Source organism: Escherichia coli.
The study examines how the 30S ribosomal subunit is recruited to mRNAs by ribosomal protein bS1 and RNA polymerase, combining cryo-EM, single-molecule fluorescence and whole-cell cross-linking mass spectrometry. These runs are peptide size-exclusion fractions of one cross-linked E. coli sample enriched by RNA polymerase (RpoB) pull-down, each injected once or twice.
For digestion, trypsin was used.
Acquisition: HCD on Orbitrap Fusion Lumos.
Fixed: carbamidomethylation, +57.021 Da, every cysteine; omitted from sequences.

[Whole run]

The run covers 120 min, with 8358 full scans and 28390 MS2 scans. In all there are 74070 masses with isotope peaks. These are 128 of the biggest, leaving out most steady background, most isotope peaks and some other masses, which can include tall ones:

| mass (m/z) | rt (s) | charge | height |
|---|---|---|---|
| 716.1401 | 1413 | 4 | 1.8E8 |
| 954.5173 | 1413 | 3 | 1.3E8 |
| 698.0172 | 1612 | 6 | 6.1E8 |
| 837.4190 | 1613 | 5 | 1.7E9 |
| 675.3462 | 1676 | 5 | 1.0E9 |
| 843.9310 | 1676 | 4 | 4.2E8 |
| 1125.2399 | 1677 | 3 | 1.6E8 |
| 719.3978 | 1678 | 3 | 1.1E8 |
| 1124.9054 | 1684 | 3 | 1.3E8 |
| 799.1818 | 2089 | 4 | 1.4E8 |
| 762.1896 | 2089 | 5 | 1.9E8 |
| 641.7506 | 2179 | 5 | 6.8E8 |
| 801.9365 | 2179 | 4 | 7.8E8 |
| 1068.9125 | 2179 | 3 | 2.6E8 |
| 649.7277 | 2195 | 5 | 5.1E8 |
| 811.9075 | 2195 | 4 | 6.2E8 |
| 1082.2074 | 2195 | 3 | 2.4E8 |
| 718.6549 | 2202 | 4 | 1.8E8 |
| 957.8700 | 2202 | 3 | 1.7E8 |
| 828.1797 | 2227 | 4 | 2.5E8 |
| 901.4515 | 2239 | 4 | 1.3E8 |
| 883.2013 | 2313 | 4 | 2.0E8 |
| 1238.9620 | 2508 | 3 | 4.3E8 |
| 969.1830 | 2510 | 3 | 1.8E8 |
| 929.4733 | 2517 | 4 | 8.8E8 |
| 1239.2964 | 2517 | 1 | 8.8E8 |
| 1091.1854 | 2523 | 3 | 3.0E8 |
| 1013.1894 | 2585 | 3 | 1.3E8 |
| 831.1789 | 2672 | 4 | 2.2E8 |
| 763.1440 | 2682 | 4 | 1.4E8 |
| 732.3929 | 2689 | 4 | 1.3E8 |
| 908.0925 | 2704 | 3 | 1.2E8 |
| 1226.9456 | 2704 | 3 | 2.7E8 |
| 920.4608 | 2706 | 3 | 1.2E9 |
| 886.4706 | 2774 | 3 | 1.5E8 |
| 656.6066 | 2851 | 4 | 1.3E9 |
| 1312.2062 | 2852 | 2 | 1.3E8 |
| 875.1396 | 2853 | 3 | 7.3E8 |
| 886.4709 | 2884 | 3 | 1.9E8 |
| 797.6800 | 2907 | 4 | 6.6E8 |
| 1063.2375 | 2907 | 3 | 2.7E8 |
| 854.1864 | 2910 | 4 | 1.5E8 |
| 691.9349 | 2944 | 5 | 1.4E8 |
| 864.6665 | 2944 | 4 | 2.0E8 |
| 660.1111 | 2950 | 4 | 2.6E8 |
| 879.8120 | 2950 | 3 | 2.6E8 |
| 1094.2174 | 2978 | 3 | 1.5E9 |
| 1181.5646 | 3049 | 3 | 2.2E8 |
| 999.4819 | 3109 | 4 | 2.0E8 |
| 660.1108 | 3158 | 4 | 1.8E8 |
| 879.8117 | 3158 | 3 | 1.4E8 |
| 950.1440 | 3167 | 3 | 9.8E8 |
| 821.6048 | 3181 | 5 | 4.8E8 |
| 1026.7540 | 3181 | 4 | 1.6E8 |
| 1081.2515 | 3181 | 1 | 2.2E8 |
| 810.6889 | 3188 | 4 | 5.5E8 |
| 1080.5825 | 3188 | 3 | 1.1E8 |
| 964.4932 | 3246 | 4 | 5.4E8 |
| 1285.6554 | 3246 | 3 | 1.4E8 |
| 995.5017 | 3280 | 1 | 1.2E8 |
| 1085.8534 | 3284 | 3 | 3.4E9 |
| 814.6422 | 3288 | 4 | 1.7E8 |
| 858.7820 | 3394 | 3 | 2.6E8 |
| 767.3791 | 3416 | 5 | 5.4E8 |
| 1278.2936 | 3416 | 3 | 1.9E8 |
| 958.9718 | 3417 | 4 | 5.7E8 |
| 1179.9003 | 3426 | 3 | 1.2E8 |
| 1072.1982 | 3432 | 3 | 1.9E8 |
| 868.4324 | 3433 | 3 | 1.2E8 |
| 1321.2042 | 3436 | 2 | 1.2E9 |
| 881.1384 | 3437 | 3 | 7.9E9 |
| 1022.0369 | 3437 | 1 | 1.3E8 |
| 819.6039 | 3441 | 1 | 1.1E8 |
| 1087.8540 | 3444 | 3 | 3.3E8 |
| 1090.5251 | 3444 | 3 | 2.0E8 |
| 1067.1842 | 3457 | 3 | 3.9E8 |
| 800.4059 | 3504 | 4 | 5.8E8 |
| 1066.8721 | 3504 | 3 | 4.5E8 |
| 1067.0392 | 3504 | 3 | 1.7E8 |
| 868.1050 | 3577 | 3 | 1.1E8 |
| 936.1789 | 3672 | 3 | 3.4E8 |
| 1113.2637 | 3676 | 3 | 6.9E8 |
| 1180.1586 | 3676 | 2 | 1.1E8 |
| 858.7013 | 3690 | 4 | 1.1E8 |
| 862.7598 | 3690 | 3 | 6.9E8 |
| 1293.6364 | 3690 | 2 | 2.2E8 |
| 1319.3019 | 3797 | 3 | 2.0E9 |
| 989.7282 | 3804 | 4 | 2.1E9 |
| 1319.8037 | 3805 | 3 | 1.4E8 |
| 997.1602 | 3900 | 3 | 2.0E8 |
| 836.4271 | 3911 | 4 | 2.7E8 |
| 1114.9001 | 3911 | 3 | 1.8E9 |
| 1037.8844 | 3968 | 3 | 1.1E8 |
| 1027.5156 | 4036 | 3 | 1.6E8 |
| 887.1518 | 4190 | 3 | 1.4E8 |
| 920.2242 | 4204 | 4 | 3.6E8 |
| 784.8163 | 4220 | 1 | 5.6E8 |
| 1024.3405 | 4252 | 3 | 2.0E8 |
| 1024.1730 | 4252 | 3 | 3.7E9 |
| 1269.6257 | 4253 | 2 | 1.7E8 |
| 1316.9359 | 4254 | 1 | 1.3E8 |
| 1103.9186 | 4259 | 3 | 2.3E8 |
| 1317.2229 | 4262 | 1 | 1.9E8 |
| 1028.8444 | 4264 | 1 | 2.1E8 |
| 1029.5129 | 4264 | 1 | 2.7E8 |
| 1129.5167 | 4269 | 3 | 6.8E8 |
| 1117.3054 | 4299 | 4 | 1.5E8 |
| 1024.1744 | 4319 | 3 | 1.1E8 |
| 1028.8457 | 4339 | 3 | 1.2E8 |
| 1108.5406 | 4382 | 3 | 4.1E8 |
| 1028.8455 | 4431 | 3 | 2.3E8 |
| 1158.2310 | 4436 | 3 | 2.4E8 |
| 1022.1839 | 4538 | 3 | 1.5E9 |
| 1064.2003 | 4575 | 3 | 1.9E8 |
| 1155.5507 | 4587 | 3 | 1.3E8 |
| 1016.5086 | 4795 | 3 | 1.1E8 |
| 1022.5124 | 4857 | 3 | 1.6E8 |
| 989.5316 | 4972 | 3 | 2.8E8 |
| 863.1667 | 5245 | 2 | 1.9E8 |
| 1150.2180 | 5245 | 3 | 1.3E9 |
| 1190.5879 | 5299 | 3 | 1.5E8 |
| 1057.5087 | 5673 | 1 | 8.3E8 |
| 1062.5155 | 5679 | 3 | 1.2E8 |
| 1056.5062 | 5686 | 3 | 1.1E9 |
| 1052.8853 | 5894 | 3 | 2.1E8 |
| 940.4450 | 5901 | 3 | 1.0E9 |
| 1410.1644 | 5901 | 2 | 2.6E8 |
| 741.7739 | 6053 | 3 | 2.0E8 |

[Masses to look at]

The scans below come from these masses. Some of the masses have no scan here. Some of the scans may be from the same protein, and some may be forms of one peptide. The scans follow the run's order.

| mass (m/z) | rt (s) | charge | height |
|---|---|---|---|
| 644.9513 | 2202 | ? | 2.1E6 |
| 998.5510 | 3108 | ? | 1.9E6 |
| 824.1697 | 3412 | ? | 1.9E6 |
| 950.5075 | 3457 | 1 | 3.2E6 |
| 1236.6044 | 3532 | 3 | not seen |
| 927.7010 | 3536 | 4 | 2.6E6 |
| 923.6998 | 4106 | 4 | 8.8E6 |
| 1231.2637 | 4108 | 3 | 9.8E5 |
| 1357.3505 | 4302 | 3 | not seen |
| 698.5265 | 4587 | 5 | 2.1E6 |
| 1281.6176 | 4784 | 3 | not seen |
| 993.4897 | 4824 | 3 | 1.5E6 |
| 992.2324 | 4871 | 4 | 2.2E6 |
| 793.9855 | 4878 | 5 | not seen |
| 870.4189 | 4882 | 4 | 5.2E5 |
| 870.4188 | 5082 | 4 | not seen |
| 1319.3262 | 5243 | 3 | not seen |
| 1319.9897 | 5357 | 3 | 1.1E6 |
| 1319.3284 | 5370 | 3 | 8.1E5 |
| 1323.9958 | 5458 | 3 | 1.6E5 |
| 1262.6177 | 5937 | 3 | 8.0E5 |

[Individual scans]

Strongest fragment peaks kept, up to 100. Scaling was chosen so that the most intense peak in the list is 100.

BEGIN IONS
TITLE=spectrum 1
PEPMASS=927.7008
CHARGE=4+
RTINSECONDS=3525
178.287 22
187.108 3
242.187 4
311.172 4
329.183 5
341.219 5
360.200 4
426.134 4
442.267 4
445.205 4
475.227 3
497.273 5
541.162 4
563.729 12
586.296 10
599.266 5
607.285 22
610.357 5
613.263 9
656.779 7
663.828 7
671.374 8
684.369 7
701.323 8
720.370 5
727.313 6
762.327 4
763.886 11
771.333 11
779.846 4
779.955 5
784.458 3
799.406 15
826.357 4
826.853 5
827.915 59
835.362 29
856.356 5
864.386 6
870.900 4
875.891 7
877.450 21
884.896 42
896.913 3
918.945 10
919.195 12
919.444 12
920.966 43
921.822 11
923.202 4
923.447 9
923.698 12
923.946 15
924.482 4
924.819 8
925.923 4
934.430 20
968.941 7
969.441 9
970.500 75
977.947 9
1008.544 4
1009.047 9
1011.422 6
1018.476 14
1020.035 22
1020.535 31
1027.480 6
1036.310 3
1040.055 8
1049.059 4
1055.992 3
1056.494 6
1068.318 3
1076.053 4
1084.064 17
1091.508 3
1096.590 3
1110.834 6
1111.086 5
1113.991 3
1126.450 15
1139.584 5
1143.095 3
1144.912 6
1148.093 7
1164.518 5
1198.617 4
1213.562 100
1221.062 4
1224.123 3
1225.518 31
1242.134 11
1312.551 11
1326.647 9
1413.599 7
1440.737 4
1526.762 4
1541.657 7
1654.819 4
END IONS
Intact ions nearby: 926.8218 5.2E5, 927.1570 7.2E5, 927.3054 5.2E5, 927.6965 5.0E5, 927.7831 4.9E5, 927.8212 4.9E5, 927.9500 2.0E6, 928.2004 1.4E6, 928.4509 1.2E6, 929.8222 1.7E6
Peak assignments: 360.200 is y3 +ANR, 475.227 is y4 +D, 727.313 is y6 +HD, 856.356 is y7 +E, 969.441 is y8 +L, 1213.562 is y10 +PF, 607.285 is y10²⁺, 1326.647 is y11 +I, 663.828 is y11²⁺, 720.370 is y12²⁺ +L, 1526.762 is y13 +S, 763.886 is y13²⁺, 799.406 is y14²⁺ +A, 1654.819 is y15 +G, 827.915 is y15²⁺, 877.450 is y16²⁺ +V, 920.966 is y17²⁺ +S, 970.500 is y18²⁺ +V, 1020.035 is y19²⁺ +V, 1084.064 is y20²⁺ +Q, 1148.093 is y21²⁺ +Q, 1198.617 is y22²⁺ +T, 1242.134 is y23²⁺ +S, 586.296 is b5, 701.323 is b6 +D, 864.386 is b7 +Y, 1011.422 is b8 +M(+15.99), 1126.450 is b9 +D, 563.729 is b9²⁺, 1225.518 is b10 +V, 613.263 is b10²⁺, 1312.551 is b11 +S, 656.779 is b11²⁺, 1413.599 is b12 +T, 1541.657 is b13 +Q, 771.333 is b13²⁺, 835.362 is b14²⁺ +Q, 884.896 is b15²⁺ +V, 934.430 is b16²⁺ +V, 977.947 is b17²⁺ +S, 1027.480 is b18²⁺ +V, 1055.992 is b19²⁺ +G, 1091.508 is b20²⁺ +A, 1139.584 is y21-NH3²⁺, 762.327 is b13-H2O²⁺, 826.357 is b14-H2O²⁺, 826.853 is b14-NH3²⁺, 875.891 is b15-H2O²⁺, 925.923 is b16-NH3²⁺, 968.941 is b17-H2O²⁺, 1018.476 is b18-H2O²⁺, 923.202 is precursor-H2O⁴⁺, 923.447 is precursor-NH3⁴⁺, 187.108 is int VS, 329.183 is int GASL, 426.134 is int DYM(+15.99), 445.205 is int STQQ, 541.162 is int DYM(+15.99)D, 923.698 is precursor-NH3⁴⁺+i, 923.946 is precursor-NH3⁴⁺+2i, 1020.535 is y19²⁺+i, 1056.494 is b19²⁺+i
Hits:
- SRDQVDYM(+15.99)DVSTQQVVSVGASLIPFLEHDDANR [confident, 99%]
Protein: DNA-directed RNA polymerase subunit beta (rpoB, P0A8V4)

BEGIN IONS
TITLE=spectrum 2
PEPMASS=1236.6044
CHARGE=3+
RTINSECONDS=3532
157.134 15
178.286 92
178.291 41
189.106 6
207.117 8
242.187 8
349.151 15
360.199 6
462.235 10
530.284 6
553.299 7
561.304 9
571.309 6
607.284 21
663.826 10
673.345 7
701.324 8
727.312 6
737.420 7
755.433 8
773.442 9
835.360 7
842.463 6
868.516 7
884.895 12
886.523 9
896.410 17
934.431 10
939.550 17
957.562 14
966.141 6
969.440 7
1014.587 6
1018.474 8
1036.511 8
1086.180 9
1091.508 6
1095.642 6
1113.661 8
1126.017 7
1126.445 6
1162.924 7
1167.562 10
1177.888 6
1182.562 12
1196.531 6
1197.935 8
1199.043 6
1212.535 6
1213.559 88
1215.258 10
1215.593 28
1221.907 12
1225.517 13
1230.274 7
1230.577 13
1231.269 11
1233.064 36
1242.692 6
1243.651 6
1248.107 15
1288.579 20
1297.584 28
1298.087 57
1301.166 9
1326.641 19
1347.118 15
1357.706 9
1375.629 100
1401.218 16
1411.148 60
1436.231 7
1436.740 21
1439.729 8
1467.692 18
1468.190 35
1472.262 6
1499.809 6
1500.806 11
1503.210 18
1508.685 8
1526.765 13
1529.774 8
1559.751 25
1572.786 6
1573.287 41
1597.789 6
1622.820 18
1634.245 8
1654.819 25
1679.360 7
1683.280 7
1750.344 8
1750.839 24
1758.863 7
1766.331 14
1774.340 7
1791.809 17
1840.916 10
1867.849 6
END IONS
Same neutral mass as scan 1, in a different charge state and at about the same time. Recurring here: scan 1's y6, y8, y10, y10²⁺, y11, y11²⁺, y13 and y15.
Peak assignments: 360.199 is y3 +ANR, 727.312 is y6 +HDD, 969.440 is y8 +LE, 1213.559 is y10 +PF, 607.284 is y10²⁺, 1326.641 is y11 +I, 663.826 is y11²⁺, 1439.729 is y12 +L, 1526.765 is y13 +S, 1597.789 is y14 +A, 1654.819 is y15 +G, 1840.916 is y17 +SV, 701.324 is b6, 1126.445 is b9 +YM(+15.99)D, 1225.517 is b10 +V, 835.360 is b14²⁺, 884.895 is b15²⁺ +V, 1867.849 is b16 +V, 934.431 is b16²⁺, 1091.508 is b20²⁺, 1248.107 is b23²⁺ +SLI, 1559.751 is b28²⁺, 1196.531 is y10-NH3, 1018.474 is b18-H2O²⁺, 1126.017 is b21-H2O²⁺, 1182.562 is b22-H2O²⁺, 1215.258 is precursor-CH4SO³⁺, 1215.593 is precursor-CH4SO³⁺+i
Hits:
- SRDQVDYM(+15.99)DVSTQQVVSVGASLIPFLEHDDANR [probable, 90%]
Protein: DNA-directed RNA polymerase subunit beta (rpoB, P0A8V4)

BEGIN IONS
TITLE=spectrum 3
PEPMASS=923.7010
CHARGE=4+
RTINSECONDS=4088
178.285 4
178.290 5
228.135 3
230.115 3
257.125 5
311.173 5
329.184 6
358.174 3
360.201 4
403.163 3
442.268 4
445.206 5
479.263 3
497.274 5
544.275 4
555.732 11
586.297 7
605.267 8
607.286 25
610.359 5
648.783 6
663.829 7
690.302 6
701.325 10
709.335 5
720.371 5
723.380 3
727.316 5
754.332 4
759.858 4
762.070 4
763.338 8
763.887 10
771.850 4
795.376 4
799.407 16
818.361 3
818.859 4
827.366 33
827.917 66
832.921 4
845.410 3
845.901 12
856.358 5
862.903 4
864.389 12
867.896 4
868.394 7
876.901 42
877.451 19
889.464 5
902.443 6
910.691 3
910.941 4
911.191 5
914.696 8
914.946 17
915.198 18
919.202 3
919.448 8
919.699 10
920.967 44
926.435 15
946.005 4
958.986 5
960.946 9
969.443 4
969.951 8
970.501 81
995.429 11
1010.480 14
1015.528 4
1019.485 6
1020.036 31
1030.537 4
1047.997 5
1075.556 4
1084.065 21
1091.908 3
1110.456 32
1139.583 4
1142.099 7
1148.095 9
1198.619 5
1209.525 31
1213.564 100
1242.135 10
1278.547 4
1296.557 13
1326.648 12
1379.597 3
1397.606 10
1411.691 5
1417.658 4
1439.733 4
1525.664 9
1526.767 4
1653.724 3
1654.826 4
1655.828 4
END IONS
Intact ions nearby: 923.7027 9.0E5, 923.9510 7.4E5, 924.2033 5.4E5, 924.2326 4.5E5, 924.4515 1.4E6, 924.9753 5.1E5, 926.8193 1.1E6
Against scan 1, this peptide measures about 16.00 Da lighter. The peaks in common include that scan's y16²⁺, y17²⁺, y18²⁺, y19²⁺, y20²⁺, y21²⁺, y22²⁺ and y23²⁺. Moved by the same mass, divided by the ion's charge: that scan's b8 to 995.429, b9 to 1110.456, b9²⁺ to 555.732, b10 to 1209.525, b10²⁺ to 605.267.
Peak assignments: 360.201 is y3 +ANR, 727.316 is y6 +HDD, 856.358 is y7 +E, 969.443 is y8 +L, 1213.564 is y10 +PF, 607.286 is y10²⁺, 1326.648 is y11 +I, 663.829 is y11²⁺, 1439.733 is y12 +L, 720.371 is y12²⁺, 1526.767 is y13 +S, 763.887 is y13²⁺, 799.407 is y14²⁺ +A, 1654.826 is y15 +G, 827.917 is y15²⁺, 877.451 is y16²⁺ +V, 920.967 is y17²⁺ +S, 970.501 is y18²⁺ +V, 1020.036 is y19²⁺ +V, 1084.065 is y20²⁺ +Q, 1148.095 is y21²⁺ +Q, 1198.619 is y22²⁺ +T, 1242.135 is y23²⁺ +S, 586.297 is b5, 701.325 is b6 +D, 864.389 is b7 +Y, 995.429 is b8 +M, 1110.456 is b9 +D, 555.732 is b9²⁺, 1209.525 is b10 +V, 605.267 is b10²⁺, 1296.557 is b11 +S, 648.783 is b11²⁺, 1397.606 is b12 +T, 1525.664 is b13 +Q, 763.338 is b13²⁺, 1653.724 is b14 +Q, 827.366 is b14²⁺, 876.901 is b15²⁺ +V, 926.435 is b16²⁺ +V, 969.951 is b17²⁺ +S, 1019.485 is b18²⁺ +V, 1047.997 is b19²⁺ +G, 1075.556 is y20-NH3²⁺, 1139.583 is y21-NH3²⁺, 1278.547 is b11-H2O, 1379.597 is b12-H2O, 690.302 is b12-H2O²⁺, 754.332 is b13-H2O²⁺, 818.361 is b14-H2O²⁺, 818.859 is b14-NH3²⁺, 867.896 is b15-H2O²⁺, 868.394 is b15-NH3²⁺, 960.946 is b17-H2O²⁺, 1010.480 is b18-H2O²⁺, 919.202 is precursor-H2O⁴⁺, 919.448 is precursor-NH3⁴⁺, 228.135 is int QV, 230.115 is int TQ, 257.125 is int QQ, 329.184 is int GASL, 358.174 is int TQQ, 445.206 is int STQQ, 919.699 is precursor-NH3⁴⁺+i, 1655.828 is y15+i
Hits:
- SRDQVDYMDVSTQQVVSVGASLIPFLEHDDANR [confident, 99%]
Protein: DNA-directed RNA polymerase subunit beta (rpoB, P0A8V4)

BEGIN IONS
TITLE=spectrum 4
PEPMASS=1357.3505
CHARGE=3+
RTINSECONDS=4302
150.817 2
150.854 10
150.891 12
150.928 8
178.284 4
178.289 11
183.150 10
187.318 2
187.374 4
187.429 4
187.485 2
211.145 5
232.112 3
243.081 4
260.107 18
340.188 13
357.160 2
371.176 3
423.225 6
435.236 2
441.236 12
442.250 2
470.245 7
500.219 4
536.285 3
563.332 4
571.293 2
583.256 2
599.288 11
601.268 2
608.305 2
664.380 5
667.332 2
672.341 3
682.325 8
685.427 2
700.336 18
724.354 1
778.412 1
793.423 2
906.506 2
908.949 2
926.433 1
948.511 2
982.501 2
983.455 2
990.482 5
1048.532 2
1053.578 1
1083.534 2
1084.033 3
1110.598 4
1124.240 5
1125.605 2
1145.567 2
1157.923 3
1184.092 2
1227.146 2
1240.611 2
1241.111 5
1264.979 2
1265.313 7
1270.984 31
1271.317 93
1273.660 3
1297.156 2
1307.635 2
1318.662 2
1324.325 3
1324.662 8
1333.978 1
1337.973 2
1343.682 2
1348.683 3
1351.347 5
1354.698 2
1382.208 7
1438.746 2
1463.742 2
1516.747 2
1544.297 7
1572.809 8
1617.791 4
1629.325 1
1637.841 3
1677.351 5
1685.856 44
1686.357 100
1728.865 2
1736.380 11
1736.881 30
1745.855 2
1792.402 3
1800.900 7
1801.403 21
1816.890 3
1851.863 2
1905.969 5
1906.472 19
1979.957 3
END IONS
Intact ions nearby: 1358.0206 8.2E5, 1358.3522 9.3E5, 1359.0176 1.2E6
Peak assignments: 563.332 is y4, 664.380 is y5 +T, 793.423 is y6 +E, 906.506 is y7 +L, 1053.578 is y8 +F, 1110.598 is y9 +G, 1273.660 is y10 +Y, 1516.747 is y12 +NE, 1617.791 is y13 +T, 1745.855 is y14 +Q, 1816.890 is y15 +A, 908.949 is y15²⁺, 1979.957 is y16 +Y, 990.482 is y16²⁺, 1083.534 is y18²⁺ +SV, 1240.611 is y21²⁺ +NSL, 1297.156 is y22²⁺ +I, 1382.208 is y24²⁺ +GL, 1438.746 is y25²⁺ +I, 1544.297 is y27²⁺ +PN, 1572.809 is y28²⁺ +G, 1685.856 is y30²⁺ +PE, 1736.380 is y31²⁺ +T, 1800.900 is y32²⁺ +E, 1905.969 is y34²⁺ +PI, 1270.984 is y34³⁺, 1324.325 is y35³⁺ +C, 260.107 is b2 +VC, 357.160 is b3 +P, 470.245 is b4 +I, 599.288 is b5 +E, 700.336 is b6 +T, 926.433 is b8 +PE, 983.455 is b9 +G, 1307.635 is b12 +PNI, 1677.351 is y30-NH3²⁺, 1792.402 is y32-NH3²⁺, 682.325 is b6-H2O, 232.112 is a2, 442.250 is a4, 571.293 is a5, 672.341 is a6, 1351.347 is precursor-H2O³⁺, 340.188 is int PIE, 371.176 is int CPI, 441.236 is int PIET, 500.219 is int CPIE, 608.305 is int PEGPNI, 667.332 is int PIETPE, 1084.033 is y18²⁺+i, 1241.111 is y21²⁺+i, 1271.317 is y34³⁺+i, 1324.662 is y35³⁺+i, 1686.357 is y30²⁺+i, 1736.881 is y31²⁺+i, 1801.403 is y32²⁺+i, 1906.472 is y34²⁺+i
Hits:
- VCPIETPEGPNIGLINSLSVYAQTNEYGFLETPYRK [confident, 99%]
Protein: DNA-directed RNA polymerase subunit beta (rpoB, P0A8V4)

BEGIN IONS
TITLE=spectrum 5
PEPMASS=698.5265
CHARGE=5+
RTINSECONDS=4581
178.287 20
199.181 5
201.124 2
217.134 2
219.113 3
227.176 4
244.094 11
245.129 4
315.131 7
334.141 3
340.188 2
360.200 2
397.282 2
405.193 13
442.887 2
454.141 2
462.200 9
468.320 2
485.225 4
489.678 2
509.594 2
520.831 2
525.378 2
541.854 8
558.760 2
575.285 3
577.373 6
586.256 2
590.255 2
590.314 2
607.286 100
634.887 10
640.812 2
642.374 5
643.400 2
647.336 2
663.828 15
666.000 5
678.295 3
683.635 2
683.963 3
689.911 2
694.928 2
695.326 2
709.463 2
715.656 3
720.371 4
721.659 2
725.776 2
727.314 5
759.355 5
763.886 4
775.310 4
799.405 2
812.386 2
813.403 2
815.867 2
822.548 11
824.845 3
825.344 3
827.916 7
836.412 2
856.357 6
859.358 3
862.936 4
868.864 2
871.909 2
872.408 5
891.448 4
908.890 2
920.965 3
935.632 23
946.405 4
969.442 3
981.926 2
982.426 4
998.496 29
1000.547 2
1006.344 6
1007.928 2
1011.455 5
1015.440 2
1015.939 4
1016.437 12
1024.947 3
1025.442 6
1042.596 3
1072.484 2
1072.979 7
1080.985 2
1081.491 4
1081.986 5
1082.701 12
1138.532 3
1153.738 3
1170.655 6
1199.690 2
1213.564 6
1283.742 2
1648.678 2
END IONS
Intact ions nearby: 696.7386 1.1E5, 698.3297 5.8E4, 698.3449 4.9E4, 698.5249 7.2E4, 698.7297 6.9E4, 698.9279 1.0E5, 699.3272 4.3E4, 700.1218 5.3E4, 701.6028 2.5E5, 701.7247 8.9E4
Relative to scan 1, the neutral mass is about 219.18 Da lighter. Shared peaks include scan 1's y10, y10²⁺, y11²⁺, y12²⁺, y13²⁺, y14²⁺, y15²⁺ and y17²⁺. Moved by the same mass: scan 1's b10 to 1006.344 (b8 here).
Peak assignments: 360.200 is y3 +ANR, 590.255 is y5 +DD, 727.314 is y6 +H, 856.357 is y7 +E, 969.442 is y8 +L, 485.225 is y8²⁺, 558.760 is y9²⁺ +F, 1213.564 is y10 +P, 607.286 is y10²⁺, 405.193 is y10³⁺, 663.828 is y11²⁺ +I, 442.887 is y11³⁺, 720.371 is y12²⁺ +L, 763.886 is y13²⁺ +S, 509.594 is y13³⁺, 799.405 is y14²⁺ +A, 827.916 is y15²⁺ +G, 920.965 is y17²⁺ +SV, 647.336 is y18³⁺ +V, 244.094 is b2 +DQ, 1006.344 is b8, 1648.678 is b14, 694.928 is precursor-H2O⁵⁺
Hits:
- DQVDYM(+15.99)DVSTQQVVSVGASLIPFLEHDDANR with an aluminium ion in place of three protons (+23.958 Da) (unlocalised) [probable, 90%]
Protein: DNA-directed RNA polymerase subunit beta (rpoB, P0A8V4)

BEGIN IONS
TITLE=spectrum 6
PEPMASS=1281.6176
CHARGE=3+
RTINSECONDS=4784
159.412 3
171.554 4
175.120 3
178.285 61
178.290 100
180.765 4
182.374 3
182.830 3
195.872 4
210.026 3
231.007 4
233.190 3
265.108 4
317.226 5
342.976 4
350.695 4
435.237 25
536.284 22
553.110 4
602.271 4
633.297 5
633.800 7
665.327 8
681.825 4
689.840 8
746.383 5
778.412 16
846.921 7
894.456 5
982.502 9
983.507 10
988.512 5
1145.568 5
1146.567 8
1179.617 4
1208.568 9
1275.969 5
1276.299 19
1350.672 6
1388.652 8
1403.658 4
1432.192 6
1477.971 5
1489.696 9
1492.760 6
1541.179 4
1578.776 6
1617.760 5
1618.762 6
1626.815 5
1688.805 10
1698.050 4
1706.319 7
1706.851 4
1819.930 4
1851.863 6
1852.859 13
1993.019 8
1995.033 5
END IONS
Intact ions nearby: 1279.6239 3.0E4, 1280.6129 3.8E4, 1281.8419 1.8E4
Peak assignments: 175.120 is y1 +R, 435.237 is y3 +PY, 536.284 is y4 +T, 665.327 is y5 +E, 778.412 is y6 +L, 982.502 is y8 +GF, 1145.568 is y9 +Y, 1388.652 is y11 +NE, 1489.696 is y12 +T, 1617.760 is y13 +Q, 1688.805 is y14 +A, 1851.863 is y15 +Y, 1208.568 is b11, 983.507 is y8+i, 1618.762 is y13+i
Hits:
- CPIETPEGPNIGLINSLSVYAQTNEYGFLETPYR [probable, 90%]
Protein: DNA-directed RNA polymerase subunit beta (rpoB, P0A8V4)

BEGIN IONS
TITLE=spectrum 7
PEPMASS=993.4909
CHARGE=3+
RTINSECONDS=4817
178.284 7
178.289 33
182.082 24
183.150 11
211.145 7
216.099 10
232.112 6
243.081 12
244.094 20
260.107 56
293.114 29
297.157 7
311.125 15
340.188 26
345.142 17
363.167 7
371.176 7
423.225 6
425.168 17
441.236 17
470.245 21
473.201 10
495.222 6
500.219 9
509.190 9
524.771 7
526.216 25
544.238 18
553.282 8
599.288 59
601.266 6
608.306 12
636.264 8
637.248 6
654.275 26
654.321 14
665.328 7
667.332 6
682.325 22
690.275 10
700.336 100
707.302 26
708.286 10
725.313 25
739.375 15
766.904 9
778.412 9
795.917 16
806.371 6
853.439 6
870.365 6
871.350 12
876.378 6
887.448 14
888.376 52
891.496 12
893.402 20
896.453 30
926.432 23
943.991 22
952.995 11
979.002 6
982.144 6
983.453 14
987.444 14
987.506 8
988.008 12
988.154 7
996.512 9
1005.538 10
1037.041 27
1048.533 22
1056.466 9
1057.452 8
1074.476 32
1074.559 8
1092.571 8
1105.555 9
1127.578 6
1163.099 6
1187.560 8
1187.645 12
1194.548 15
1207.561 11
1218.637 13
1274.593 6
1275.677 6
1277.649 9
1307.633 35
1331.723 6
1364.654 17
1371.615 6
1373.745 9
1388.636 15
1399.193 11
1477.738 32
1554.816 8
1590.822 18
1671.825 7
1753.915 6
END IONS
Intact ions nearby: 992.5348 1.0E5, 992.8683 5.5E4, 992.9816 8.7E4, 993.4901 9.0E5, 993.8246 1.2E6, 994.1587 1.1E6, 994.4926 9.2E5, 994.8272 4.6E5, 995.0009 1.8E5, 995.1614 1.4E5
Relative to scan 4, this peptide measures about 1091.58 Da lighter. Recurring here: that scan's b2, b4, b5, b6, b8, b9 and b12. Shifted by that mass: scan 4's y10 to 182.082 (y1 here), y12 to 425.168 (y3 here), y13 to 526.216 (y4 here), y14 to 654.275 (y5 here), y15 to 725.313 (y6 here).
Peak assignments: 182.082 is y1 +Y, 311.125 is y2 +E, 425.168 is y3 +N, 526.216 is y4 +T, 654.275 is y5 +Q, 725.313 is y6 +A, 888.376 is y7 +Y, 987.444 is y8 +V, 1074.476 is y9 +S, 1187.560 is y10 +L, 1274.593 is y11 +S, 1388.636 is y12 +N, 1671.825 is y15 +GLI, 260.107 is b2 +VC, 470.245 is b4 +PI, 599.288 is b5 +E, 700.336 is b6 +T, 926.432 is b8 +PE, 983.453 is b9 +G, 1194.548 is b11 +PN, 1307.633 is b12 +I, 1364.654 is b13 +G, 1477.738 is b14 +L, 1590.822 is b15 +I, 293.114 is y2-H2O, 509.190 is y4-NH3, 636.264 is y5-H2O, 637.248 is y5-NH3, 707.302 is y6-H2O, 708.286 is y6-NH3, 870.365 is y7-H2O, 871.350 is y7-NH3, 1056.466 is y9-H2O, 1057.452 is y9-NH3, 1371.615 is y12-NH3, 682.325 is b6-H2O, 232.112 is a2, 183.150 is int PI-CO, 211.145 is int PI, 216.099 is int TN, 244.094 is int NE, 340.188 is int PIE, 345.142 is int TNE, 363.167 is int YAQ, 371.176 is int CPI, 441.236 is int PIET, 473.201 is int QTNE, 495.222 is int PEGPN, 500.219 is int CPIE, 608.306 is int PEGPNI, 667.332 is int PIETPE
Hits:
- VCPIETPEGPNIGLINSLSVYAQTNEY [confident, 99%]
Protein: DNA-directed RNA polymerase subunit beta (rpoB, P0A8V4)

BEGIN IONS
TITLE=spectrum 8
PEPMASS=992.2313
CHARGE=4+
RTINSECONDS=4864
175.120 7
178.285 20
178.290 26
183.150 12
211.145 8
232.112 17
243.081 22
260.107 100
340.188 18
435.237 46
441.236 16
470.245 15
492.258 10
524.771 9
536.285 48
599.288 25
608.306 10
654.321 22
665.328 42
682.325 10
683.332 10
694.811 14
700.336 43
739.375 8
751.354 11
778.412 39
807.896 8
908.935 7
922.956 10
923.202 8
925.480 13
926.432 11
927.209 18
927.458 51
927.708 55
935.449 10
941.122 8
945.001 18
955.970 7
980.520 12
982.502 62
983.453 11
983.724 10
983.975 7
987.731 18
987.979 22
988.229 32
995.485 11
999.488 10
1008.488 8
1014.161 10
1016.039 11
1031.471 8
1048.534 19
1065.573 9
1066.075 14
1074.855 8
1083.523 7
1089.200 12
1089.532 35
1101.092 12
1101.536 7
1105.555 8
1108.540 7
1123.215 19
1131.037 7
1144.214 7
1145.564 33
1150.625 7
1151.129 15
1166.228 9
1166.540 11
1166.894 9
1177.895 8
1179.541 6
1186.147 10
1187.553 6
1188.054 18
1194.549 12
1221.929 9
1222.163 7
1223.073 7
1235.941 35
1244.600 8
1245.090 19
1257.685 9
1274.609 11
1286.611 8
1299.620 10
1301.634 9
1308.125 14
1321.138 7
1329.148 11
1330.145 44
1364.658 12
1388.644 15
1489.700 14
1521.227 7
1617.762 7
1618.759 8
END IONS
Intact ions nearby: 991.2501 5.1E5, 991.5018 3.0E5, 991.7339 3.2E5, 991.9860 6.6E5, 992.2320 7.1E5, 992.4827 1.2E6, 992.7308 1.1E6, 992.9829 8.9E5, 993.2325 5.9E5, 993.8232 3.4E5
Peak assignments: none made
Hits: no peptide assigned

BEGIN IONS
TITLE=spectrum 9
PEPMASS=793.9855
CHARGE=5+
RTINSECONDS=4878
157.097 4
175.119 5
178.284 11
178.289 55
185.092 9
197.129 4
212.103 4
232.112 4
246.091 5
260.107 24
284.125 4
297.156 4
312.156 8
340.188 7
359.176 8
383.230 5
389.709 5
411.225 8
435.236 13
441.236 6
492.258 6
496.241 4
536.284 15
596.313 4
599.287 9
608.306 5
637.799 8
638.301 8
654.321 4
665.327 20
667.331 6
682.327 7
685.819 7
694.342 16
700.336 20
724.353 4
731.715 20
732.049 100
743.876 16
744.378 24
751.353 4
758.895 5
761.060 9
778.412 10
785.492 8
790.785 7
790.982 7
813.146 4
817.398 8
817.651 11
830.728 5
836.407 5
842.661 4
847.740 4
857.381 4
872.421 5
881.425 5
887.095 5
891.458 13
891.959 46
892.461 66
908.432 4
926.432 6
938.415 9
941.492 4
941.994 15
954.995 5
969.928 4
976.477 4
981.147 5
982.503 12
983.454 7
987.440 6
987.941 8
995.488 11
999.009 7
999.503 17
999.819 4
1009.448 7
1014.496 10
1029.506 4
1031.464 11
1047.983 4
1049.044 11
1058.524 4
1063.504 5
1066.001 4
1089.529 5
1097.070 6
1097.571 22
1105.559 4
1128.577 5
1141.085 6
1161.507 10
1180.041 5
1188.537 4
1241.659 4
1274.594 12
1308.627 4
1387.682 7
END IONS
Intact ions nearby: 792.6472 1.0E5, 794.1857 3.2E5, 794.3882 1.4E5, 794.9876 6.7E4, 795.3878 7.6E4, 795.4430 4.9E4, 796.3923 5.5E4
Peak assignments: none made
Hits: no confident match

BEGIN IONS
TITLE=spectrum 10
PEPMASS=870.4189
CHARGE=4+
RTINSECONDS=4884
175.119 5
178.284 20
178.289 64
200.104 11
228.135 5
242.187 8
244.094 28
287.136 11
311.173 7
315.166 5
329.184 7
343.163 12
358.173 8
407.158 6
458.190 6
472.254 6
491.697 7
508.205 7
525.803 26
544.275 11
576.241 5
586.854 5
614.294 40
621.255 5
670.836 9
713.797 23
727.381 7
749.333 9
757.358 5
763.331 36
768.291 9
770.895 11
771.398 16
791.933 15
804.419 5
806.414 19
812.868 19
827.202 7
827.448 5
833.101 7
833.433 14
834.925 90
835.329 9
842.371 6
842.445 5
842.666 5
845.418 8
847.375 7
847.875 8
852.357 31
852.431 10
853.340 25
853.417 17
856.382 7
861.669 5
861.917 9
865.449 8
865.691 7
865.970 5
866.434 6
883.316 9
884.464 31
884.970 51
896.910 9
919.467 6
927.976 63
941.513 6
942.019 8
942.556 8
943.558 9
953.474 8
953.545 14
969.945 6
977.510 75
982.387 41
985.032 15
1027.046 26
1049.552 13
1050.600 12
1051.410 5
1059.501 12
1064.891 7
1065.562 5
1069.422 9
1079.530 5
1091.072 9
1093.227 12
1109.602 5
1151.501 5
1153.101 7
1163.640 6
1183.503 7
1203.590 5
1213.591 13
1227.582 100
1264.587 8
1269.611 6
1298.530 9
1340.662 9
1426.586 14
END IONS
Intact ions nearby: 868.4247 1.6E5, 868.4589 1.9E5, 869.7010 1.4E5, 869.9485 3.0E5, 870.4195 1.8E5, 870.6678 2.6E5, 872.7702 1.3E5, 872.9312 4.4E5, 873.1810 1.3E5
Peak assignments: 175.119 is y1 +R, 1227.582 is y10, 614.294 is y10²⁺, 1340.662 is y11 +I, 670.836 is y11²⁺, 727.381 is y12²⁺ +L, 770.895 is y13²⁺ +S, 806.414 is y14²⁺ +A, 834.925 is y15²⁺ +G, 884.464 is y16²⁺ +V, 927.976 is y17²⁺ +S, 977.510 is y18²⁺ +V, 1027.046 is y19²⁺ +V, 1091.072 is y20²⁺ +Q, 833.101 is y23³⁺ +STQ, 953.474 is y26³⁺ +M(+15.99)DV, 244.094 is b2 +DQ, 343.163 is b3 +V, 458.190 is b4 +D, 621.255 is b5 +Y, 768.291 is b6 +M(+15.99), 883.316 is b7 +D, 982.387 is b8 +V, 1069.422 is b9 +S, 1298.530 is b11 +TQ, 1426.586 is b12 +Q, 852.357 is y7-H2O, 853.340 is y7-NH3, 919.467 is y17-NH3²⁺, 1051.410 is b9-H2O, 315.166 is a3, 228.135 is int QV, 329.184 is int GASL, 358.173 is int TQQ, 771.398 is y13²⁺+i, 833.433 is y23³⁺+i, 884.970 is y16²⁺+i
Hits:
- DQVDYM(+15.99)DVSTQQVVSVGASLIPFLE(+14.02)HDDANR [possible, 45%]
- DQVDYM(+15.99)DVSTQQVVSVGASLIPFLEHD(+14.02)DANR [unlikely, 20%]
- DQVDYM(+15.99)DVSTQQVVSVGASLIPFLEHDD(+14.02)ANR [unlikely, 20%]
Positional isomers that this scan does not fully resolve.
Protein: DNA-directed RNA polymerase subunit beta (rpoB, P0A8V4)

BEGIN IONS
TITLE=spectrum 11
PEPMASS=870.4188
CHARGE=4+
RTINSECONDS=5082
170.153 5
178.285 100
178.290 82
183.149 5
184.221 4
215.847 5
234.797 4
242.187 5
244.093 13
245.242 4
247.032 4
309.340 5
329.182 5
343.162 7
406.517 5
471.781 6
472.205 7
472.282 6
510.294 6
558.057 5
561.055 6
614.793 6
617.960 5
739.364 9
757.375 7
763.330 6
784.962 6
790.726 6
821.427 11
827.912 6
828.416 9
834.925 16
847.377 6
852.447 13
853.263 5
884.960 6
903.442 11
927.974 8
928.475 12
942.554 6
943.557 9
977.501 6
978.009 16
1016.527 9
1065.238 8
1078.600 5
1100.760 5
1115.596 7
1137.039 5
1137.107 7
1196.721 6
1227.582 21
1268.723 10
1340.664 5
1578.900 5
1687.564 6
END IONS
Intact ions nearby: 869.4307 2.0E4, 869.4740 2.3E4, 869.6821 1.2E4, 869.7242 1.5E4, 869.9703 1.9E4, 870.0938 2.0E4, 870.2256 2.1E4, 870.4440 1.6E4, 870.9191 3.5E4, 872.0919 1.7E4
Peak assignments: 1227.582 is y10, 1340.664 is y11 +I, 834.925 is y15²⁺, 927.974 is y17²⁺ +SV, 977.501 is y18²⁺ +V, 244.093 is b2 +DQ, 343.162 is b3 +V, 928.475 is y17²⁺+i
Hits:
- DQVDYM(+15.99)DVSTQQVVSVGASLIPFLE(+14.02)HDDANR [unlikely, 20%]
- DQVDYM(+15.99)DVSTQQVVSVGASLIPFLEHD(+14.02)DANR [unlikely, 10%]
- DQVDYM(+15.99)DVSTQQVVSVGASLIPFLEHDD(+14.02)ANR [unlikely, 10%]
Positional isomers that this scan does not fully resolve.
Protein: DNA-directed RNA polymerase subunit beta (rpoB, P0A8V4), if the peptide is right

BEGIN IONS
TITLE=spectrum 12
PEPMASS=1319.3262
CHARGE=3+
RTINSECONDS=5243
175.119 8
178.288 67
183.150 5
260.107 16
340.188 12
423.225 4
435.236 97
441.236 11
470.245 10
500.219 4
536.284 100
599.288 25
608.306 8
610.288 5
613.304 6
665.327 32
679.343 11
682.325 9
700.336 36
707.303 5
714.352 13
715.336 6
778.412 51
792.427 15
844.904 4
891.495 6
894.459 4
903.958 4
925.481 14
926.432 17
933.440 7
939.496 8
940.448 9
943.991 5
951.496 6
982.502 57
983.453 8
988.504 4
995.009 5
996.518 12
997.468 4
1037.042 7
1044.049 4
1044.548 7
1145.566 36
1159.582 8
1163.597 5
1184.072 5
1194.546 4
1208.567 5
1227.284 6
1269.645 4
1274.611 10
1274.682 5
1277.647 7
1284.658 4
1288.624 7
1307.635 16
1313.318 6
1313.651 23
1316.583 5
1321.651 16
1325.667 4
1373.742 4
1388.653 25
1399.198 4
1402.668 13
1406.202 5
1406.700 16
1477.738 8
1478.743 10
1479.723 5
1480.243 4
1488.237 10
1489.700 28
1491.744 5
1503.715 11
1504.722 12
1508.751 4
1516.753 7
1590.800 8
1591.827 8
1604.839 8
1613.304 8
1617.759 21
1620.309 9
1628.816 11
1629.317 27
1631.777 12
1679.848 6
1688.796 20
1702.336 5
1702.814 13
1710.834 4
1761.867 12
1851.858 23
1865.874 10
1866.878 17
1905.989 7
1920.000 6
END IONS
Relative to scan 6, this peptide measures about 113.13 Da heavier. The peaks in common include scan 6's y6, y8, y9, y11, y12, y13, y14 and y15.
Peak assignments: 175.119 is y1 +R, 435.236 is y3 +PY, 536.284 is y4 +T, 665.327 is y5 +E, 778.412 is y6 +L, 925.481 is y7 +F, 982.502 is y8 +G, 1145.566 is y9 +Y, 1274.611 is y10 +E, 1388.653 is y11 +N, 1489.700 is y12 +T, 1617.759 is y13 +Q, 1688.796 is y14 +A, 844.904 is y14²⁺, 1851.858 is y15 +Y, 926.432 is y15²⁺, 1480.243 is y26²⁺, 1508.751 is y27²⁺ +G, 1628.816 is y29²⁺ +PE(+14.02), 260.107 is b2 +VC, 470.245 is b4 +PI, 599.288 is b5 +E, 700.336 is b6 +T, 940.448 is b8 +PE(+14.02), 997.468 is b9 +G, 1208.567 is b11 +PN, 1321.651 is b12 +I, 1491.744 is b14 +GL, 1604.839 is b15 +I, 1620.309 is y29-NH3²⁺, 682.325 is b6-H2O, 1313.318 is precursor-H2O³⁺, 1313.651 is precursor-NH3³⁺, 340.188 is int PIE, 441.236 is int PIET, 500.219 is int CPIE, 1629.317 is y29²⁺+i
Hits:
- VCPIETPE(+14.02)GPNIGLINSLSVYAQTNEYGFLETPYR [probable, 85%]
Protein: DNA-directed RNA polymerase subunit beta (rpoB, P0A8V4)

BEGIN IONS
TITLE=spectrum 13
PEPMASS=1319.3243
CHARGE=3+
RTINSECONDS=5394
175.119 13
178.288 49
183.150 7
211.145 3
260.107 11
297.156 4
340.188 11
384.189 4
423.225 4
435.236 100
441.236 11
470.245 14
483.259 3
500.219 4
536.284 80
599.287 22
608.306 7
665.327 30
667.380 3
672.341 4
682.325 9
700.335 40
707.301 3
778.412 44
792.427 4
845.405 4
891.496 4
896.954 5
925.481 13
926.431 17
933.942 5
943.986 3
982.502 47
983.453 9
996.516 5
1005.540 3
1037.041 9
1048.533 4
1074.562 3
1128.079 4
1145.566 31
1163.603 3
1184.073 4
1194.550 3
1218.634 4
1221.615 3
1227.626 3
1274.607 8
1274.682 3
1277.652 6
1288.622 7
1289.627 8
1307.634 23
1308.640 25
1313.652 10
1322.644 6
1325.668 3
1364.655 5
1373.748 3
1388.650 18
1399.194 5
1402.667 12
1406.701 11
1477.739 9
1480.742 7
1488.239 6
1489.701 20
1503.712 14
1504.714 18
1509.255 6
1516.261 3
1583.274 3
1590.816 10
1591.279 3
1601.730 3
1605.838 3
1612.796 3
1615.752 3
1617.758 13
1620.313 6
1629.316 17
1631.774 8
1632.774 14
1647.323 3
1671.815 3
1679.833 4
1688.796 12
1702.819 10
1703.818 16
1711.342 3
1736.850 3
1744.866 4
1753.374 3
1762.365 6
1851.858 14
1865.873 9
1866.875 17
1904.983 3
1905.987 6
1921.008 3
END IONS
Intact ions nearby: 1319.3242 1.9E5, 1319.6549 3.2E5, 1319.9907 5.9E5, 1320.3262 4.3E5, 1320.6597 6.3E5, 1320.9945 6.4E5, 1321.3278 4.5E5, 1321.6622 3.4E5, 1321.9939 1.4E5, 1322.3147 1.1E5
Peak assignments: none made
Hits: not identified

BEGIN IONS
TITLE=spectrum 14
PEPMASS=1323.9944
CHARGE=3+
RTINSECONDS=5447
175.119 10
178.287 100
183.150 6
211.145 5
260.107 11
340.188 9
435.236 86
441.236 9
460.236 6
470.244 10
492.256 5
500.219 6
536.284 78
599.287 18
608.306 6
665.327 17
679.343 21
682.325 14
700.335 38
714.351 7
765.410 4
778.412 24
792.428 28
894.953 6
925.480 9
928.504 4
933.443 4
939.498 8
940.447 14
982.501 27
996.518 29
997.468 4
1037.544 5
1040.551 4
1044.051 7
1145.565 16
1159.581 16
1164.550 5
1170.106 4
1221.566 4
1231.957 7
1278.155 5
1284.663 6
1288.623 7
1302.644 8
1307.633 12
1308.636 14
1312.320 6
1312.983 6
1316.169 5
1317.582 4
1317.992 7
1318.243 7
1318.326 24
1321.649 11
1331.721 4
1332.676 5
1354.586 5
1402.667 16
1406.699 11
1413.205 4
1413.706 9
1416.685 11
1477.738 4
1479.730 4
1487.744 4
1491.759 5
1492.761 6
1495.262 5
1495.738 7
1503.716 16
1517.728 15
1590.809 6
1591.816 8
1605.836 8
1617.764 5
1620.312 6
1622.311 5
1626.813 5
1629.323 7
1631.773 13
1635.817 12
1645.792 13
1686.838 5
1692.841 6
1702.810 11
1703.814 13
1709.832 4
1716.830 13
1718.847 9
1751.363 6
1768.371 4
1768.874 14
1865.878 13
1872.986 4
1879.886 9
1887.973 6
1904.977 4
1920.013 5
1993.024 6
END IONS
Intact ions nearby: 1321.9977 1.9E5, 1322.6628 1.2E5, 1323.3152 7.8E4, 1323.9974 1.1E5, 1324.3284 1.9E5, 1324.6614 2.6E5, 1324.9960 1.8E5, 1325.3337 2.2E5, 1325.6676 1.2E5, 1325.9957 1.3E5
Against scan 12, this peptide measures about 14.00 Da heavier. Recurring here: scan 12's y1, y3, y4, y5, y6, y7, y8 and y9. Moved by the same mass: that scan's y10 to 1288.623, y11 to 1402.667, y12 to 1503.716, y13 to 1631.773, y14 to 1702.810.
Peak assignments: 175.119 is y1 +R, 435.236 is y3 +PY, 536.284 is y4 +T, 665.327 is y5 +E, 778.412 is y6 +L, 925.480 is y7 +F, 982.501 is y8 +G, 1145.565 is y9 +Y, 1288.623 is y10 +E(+14.02), 1402.667 is y11 +N, 1503.716 is y12 +T, 1631.773 is y13 +Q, 1702.810 is y14 +A, 1865.878 is y15 +Y, 933.443 is y15²⁺, 1635.817 is y29²⁺, 260.107 is b2 +VC, 470.244 is b4 +PI, 599.287 is b5 +E, 700.335 is b6 +T, 940.447 is b8 +PE(+14.02), 997.468 is b9 +G, 1321.649 is b12 +PNI, 1491.759 is b14 +GL, 1316.169 is y23-H2O²⁺, 1626.813 is y29-H2O²⁺, 682.325 is b6-H2O, 1317.992 is precursor-H2O³⁺, 1318.326 is precursor-NH3³⁺, 183.150 is int PI-CO, 211.145 is int PI, 340.188 is int PIE, 441.236 is int PIET, 500.219 is int CPIE, 1492.761 is b14+i, 1703.814 is y14+i
Hits:
- VCPIETPE(+14.02)GPNIGLINSLSVYAQTNE(+14.02)YGFLETPYR [possible, 55%]
- VCPIETPE(+14.02)GPNIGLINSLSVYAQTNEYGFLE(+14.02)TPYR [unlikely, 30%]
Positional isomers that this scan does not fully resolve.
Protein: DNA-directed RNA polymerase subunit beta (rpoB, P0A8V4)

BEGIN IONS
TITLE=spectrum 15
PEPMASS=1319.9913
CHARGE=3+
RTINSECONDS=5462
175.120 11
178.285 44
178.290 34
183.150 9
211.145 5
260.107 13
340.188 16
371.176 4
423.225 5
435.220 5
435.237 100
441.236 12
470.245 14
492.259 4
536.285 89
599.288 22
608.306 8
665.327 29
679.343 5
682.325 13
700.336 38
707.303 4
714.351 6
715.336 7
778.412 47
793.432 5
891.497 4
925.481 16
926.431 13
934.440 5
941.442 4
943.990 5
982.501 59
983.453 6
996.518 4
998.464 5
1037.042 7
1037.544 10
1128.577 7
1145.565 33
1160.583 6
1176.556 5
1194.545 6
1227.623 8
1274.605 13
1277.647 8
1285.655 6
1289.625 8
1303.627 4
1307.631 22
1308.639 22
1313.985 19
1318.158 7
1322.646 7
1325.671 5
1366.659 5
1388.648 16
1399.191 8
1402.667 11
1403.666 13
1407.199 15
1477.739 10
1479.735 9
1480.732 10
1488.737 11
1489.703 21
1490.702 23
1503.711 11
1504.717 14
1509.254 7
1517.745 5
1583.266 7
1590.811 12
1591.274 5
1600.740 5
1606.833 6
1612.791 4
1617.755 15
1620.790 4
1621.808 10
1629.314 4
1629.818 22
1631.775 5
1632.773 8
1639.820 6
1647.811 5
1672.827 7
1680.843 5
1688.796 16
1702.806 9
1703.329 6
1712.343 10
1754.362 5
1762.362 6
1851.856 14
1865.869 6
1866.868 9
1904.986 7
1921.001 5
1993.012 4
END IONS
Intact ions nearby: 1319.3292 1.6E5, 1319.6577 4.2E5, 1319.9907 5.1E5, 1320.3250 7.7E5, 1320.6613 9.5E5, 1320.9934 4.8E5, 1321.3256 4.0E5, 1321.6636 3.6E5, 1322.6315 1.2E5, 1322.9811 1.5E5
Peak assignments: none made
Hits: unassigned

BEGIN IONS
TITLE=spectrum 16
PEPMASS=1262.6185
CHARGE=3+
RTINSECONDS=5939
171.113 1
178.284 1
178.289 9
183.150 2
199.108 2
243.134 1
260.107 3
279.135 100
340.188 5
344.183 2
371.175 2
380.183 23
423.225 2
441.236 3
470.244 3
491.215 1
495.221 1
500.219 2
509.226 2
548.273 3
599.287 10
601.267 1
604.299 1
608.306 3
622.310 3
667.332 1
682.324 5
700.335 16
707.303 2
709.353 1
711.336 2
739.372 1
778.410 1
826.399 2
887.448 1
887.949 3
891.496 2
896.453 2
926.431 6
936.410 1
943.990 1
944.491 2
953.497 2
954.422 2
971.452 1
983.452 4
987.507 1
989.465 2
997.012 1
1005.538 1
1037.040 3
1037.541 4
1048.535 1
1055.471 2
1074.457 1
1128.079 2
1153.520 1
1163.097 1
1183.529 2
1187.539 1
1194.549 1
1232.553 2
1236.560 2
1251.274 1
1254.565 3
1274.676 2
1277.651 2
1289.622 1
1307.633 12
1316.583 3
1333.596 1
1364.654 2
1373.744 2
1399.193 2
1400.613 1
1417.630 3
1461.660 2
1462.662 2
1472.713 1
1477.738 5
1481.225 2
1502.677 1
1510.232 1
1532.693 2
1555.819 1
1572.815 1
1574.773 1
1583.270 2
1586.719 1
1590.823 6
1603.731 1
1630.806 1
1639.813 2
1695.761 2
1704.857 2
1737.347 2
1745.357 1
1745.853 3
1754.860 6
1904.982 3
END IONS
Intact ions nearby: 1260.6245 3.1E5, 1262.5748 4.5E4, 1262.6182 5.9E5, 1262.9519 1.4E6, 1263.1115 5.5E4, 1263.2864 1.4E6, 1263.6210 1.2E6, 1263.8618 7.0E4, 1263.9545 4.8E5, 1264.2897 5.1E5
Compared with scan 4, the neutral mass is about 284.20 Da lighter. The peaks in common include that scan's b2, b4, b5, b6, b8, b9 and b12. Shifted by that mass: that scan's y4 to 279.135 (y2 here), y5 to 380.183 (y3 here), y6 to 509.226 (y4 here), y7 to 622.310 (y5 here), y9 to 826.399 (y7 here).
Peak assignments: 279.135 is y2 +PY, 380.183 is y3 +T, 509.226 is y4 +E, 622.310 is y5 +L, 826.399 is y7 +GF, 989.465 is y8 +Y, 1232.553 is y10 +NE, 1333.596 is y11 +T, 1461.660 is y12 +Q, 1532.693 is y13 +A, 1695.761 is y14 +Y, 260.107 is b2 +VC, 470.244 is b4 +PI, 599.287 is b5 +E, 700.335 is b6 +T, 926.431 is b8 +PE, 983.452 is b9 +G, 1194.549 is b11 +PN, 1307.633 is b12 +I, 1364.654 is b13 +G, 1477.738 is b14 +L, 1590.823 is b15 +I, 1704.857 is b16 +N, 1904.982 is b18 +SL, 491.215 is y4-H2O, 604.299 is y5-H2O, 971.452 is y8-H2O, 1316.583 is y11-NH3, 682.324 is b6-H2O, 1289.622 is b12-H2O, 1572.815 is b15-H2O, 171.113 is int IG, 199.108 is int TP, 243.134 is int IE, 340.188 is int PIE, 344.183 is int IET, 371.175 is int CPI, 441.236 is int PIET, 495.221 is int PEGPN, 500.219 is int CPIE, 608.306 is int PEGPNI, 667.332 is int PIETPE, 1462.662 is y12+i
Hits:
- VCPIETPEGPNIGLINSLSVYAQTNEYGFLETPY [confident, 99%]
Protein: DNA-directed RNA polymerase subunit beta (rpoB, P0A8V4)

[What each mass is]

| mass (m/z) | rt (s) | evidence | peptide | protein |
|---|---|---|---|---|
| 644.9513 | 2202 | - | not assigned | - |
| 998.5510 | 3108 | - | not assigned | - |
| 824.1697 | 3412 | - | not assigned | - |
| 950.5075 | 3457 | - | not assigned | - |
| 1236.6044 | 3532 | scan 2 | SRDQVDYM(+15.99)DVSTQQVVSVGASLIPFLEHDDANR | rpoB |
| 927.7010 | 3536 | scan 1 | SRDQVDYM(+15.99)DVSTQQVVSVGASLIPFLEHDDANR | rpoB |
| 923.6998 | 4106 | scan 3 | SRDQVDYMDVSTQQVVSVGASLIPFLEHDDANR | rpoB |
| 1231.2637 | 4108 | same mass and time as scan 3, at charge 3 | SRDQVDYMDVSTQQVVSVGASLIPFLEHDDANR | rpoB |
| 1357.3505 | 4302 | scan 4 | VCPIETPEGPNIGLINSLSVYAQTNEYGFLETPYRK | rpoB |
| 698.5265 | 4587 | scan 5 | DQVDYM(+15.99)DVSTQQVVSVGASLIPFLEHDDANR plus an aluminium ion in place of three protons (+23.958 Da), site not determined | rpoB |
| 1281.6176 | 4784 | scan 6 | CPIETPEGPNIGLINSLSVYAQTNEYGFLETPYR | rpoB |
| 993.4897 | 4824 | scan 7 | VCPIETPEGPNIGLINSLSVYAQTNEY | rpoB |
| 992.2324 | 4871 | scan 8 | not assigned | - |
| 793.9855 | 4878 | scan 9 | not assigned | - |
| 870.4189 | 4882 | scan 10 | DQVDYM(+15.99)DVSTQQVVSVGASLIPFLE(+14.02)HDDANR (site uncertain) | rpoB |
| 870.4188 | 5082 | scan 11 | DQVDYM(+15.99)DVSTQQVVSVGASLIPFLE(+14.02)HDDANR (only a guess) | rpoB, if the peptide is right |
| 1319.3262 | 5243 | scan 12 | VCPIETPE(+14.02)GPNIGLINSLSVYAQTNEYGFLETPYR | rpoB |
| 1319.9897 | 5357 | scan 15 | not assigned | - |
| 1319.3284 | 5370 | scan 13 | not assigned | - |
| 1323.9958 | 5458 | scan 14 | VCPIETPE(+14.02)GPNIGLINSLSVYAQTNE(+14.02)YGFLETPYR (site uncertain) | rpoB |
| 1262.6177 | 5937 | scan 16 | VCPIETPEGPNIGLINSLSVYAQTNEYGFLETPY | rpoB |

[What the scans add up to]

- Scans 1, 2, 3, 4, 5, 6, 7, 10, 12, 14 and 16: 7 peptides of DNA-directed RNA polymerase subunit beta (rpoB, P0A8V4). These scans cover residues 558-593 and 646-678 of its 1342 residues. Scan 11 may belong here too.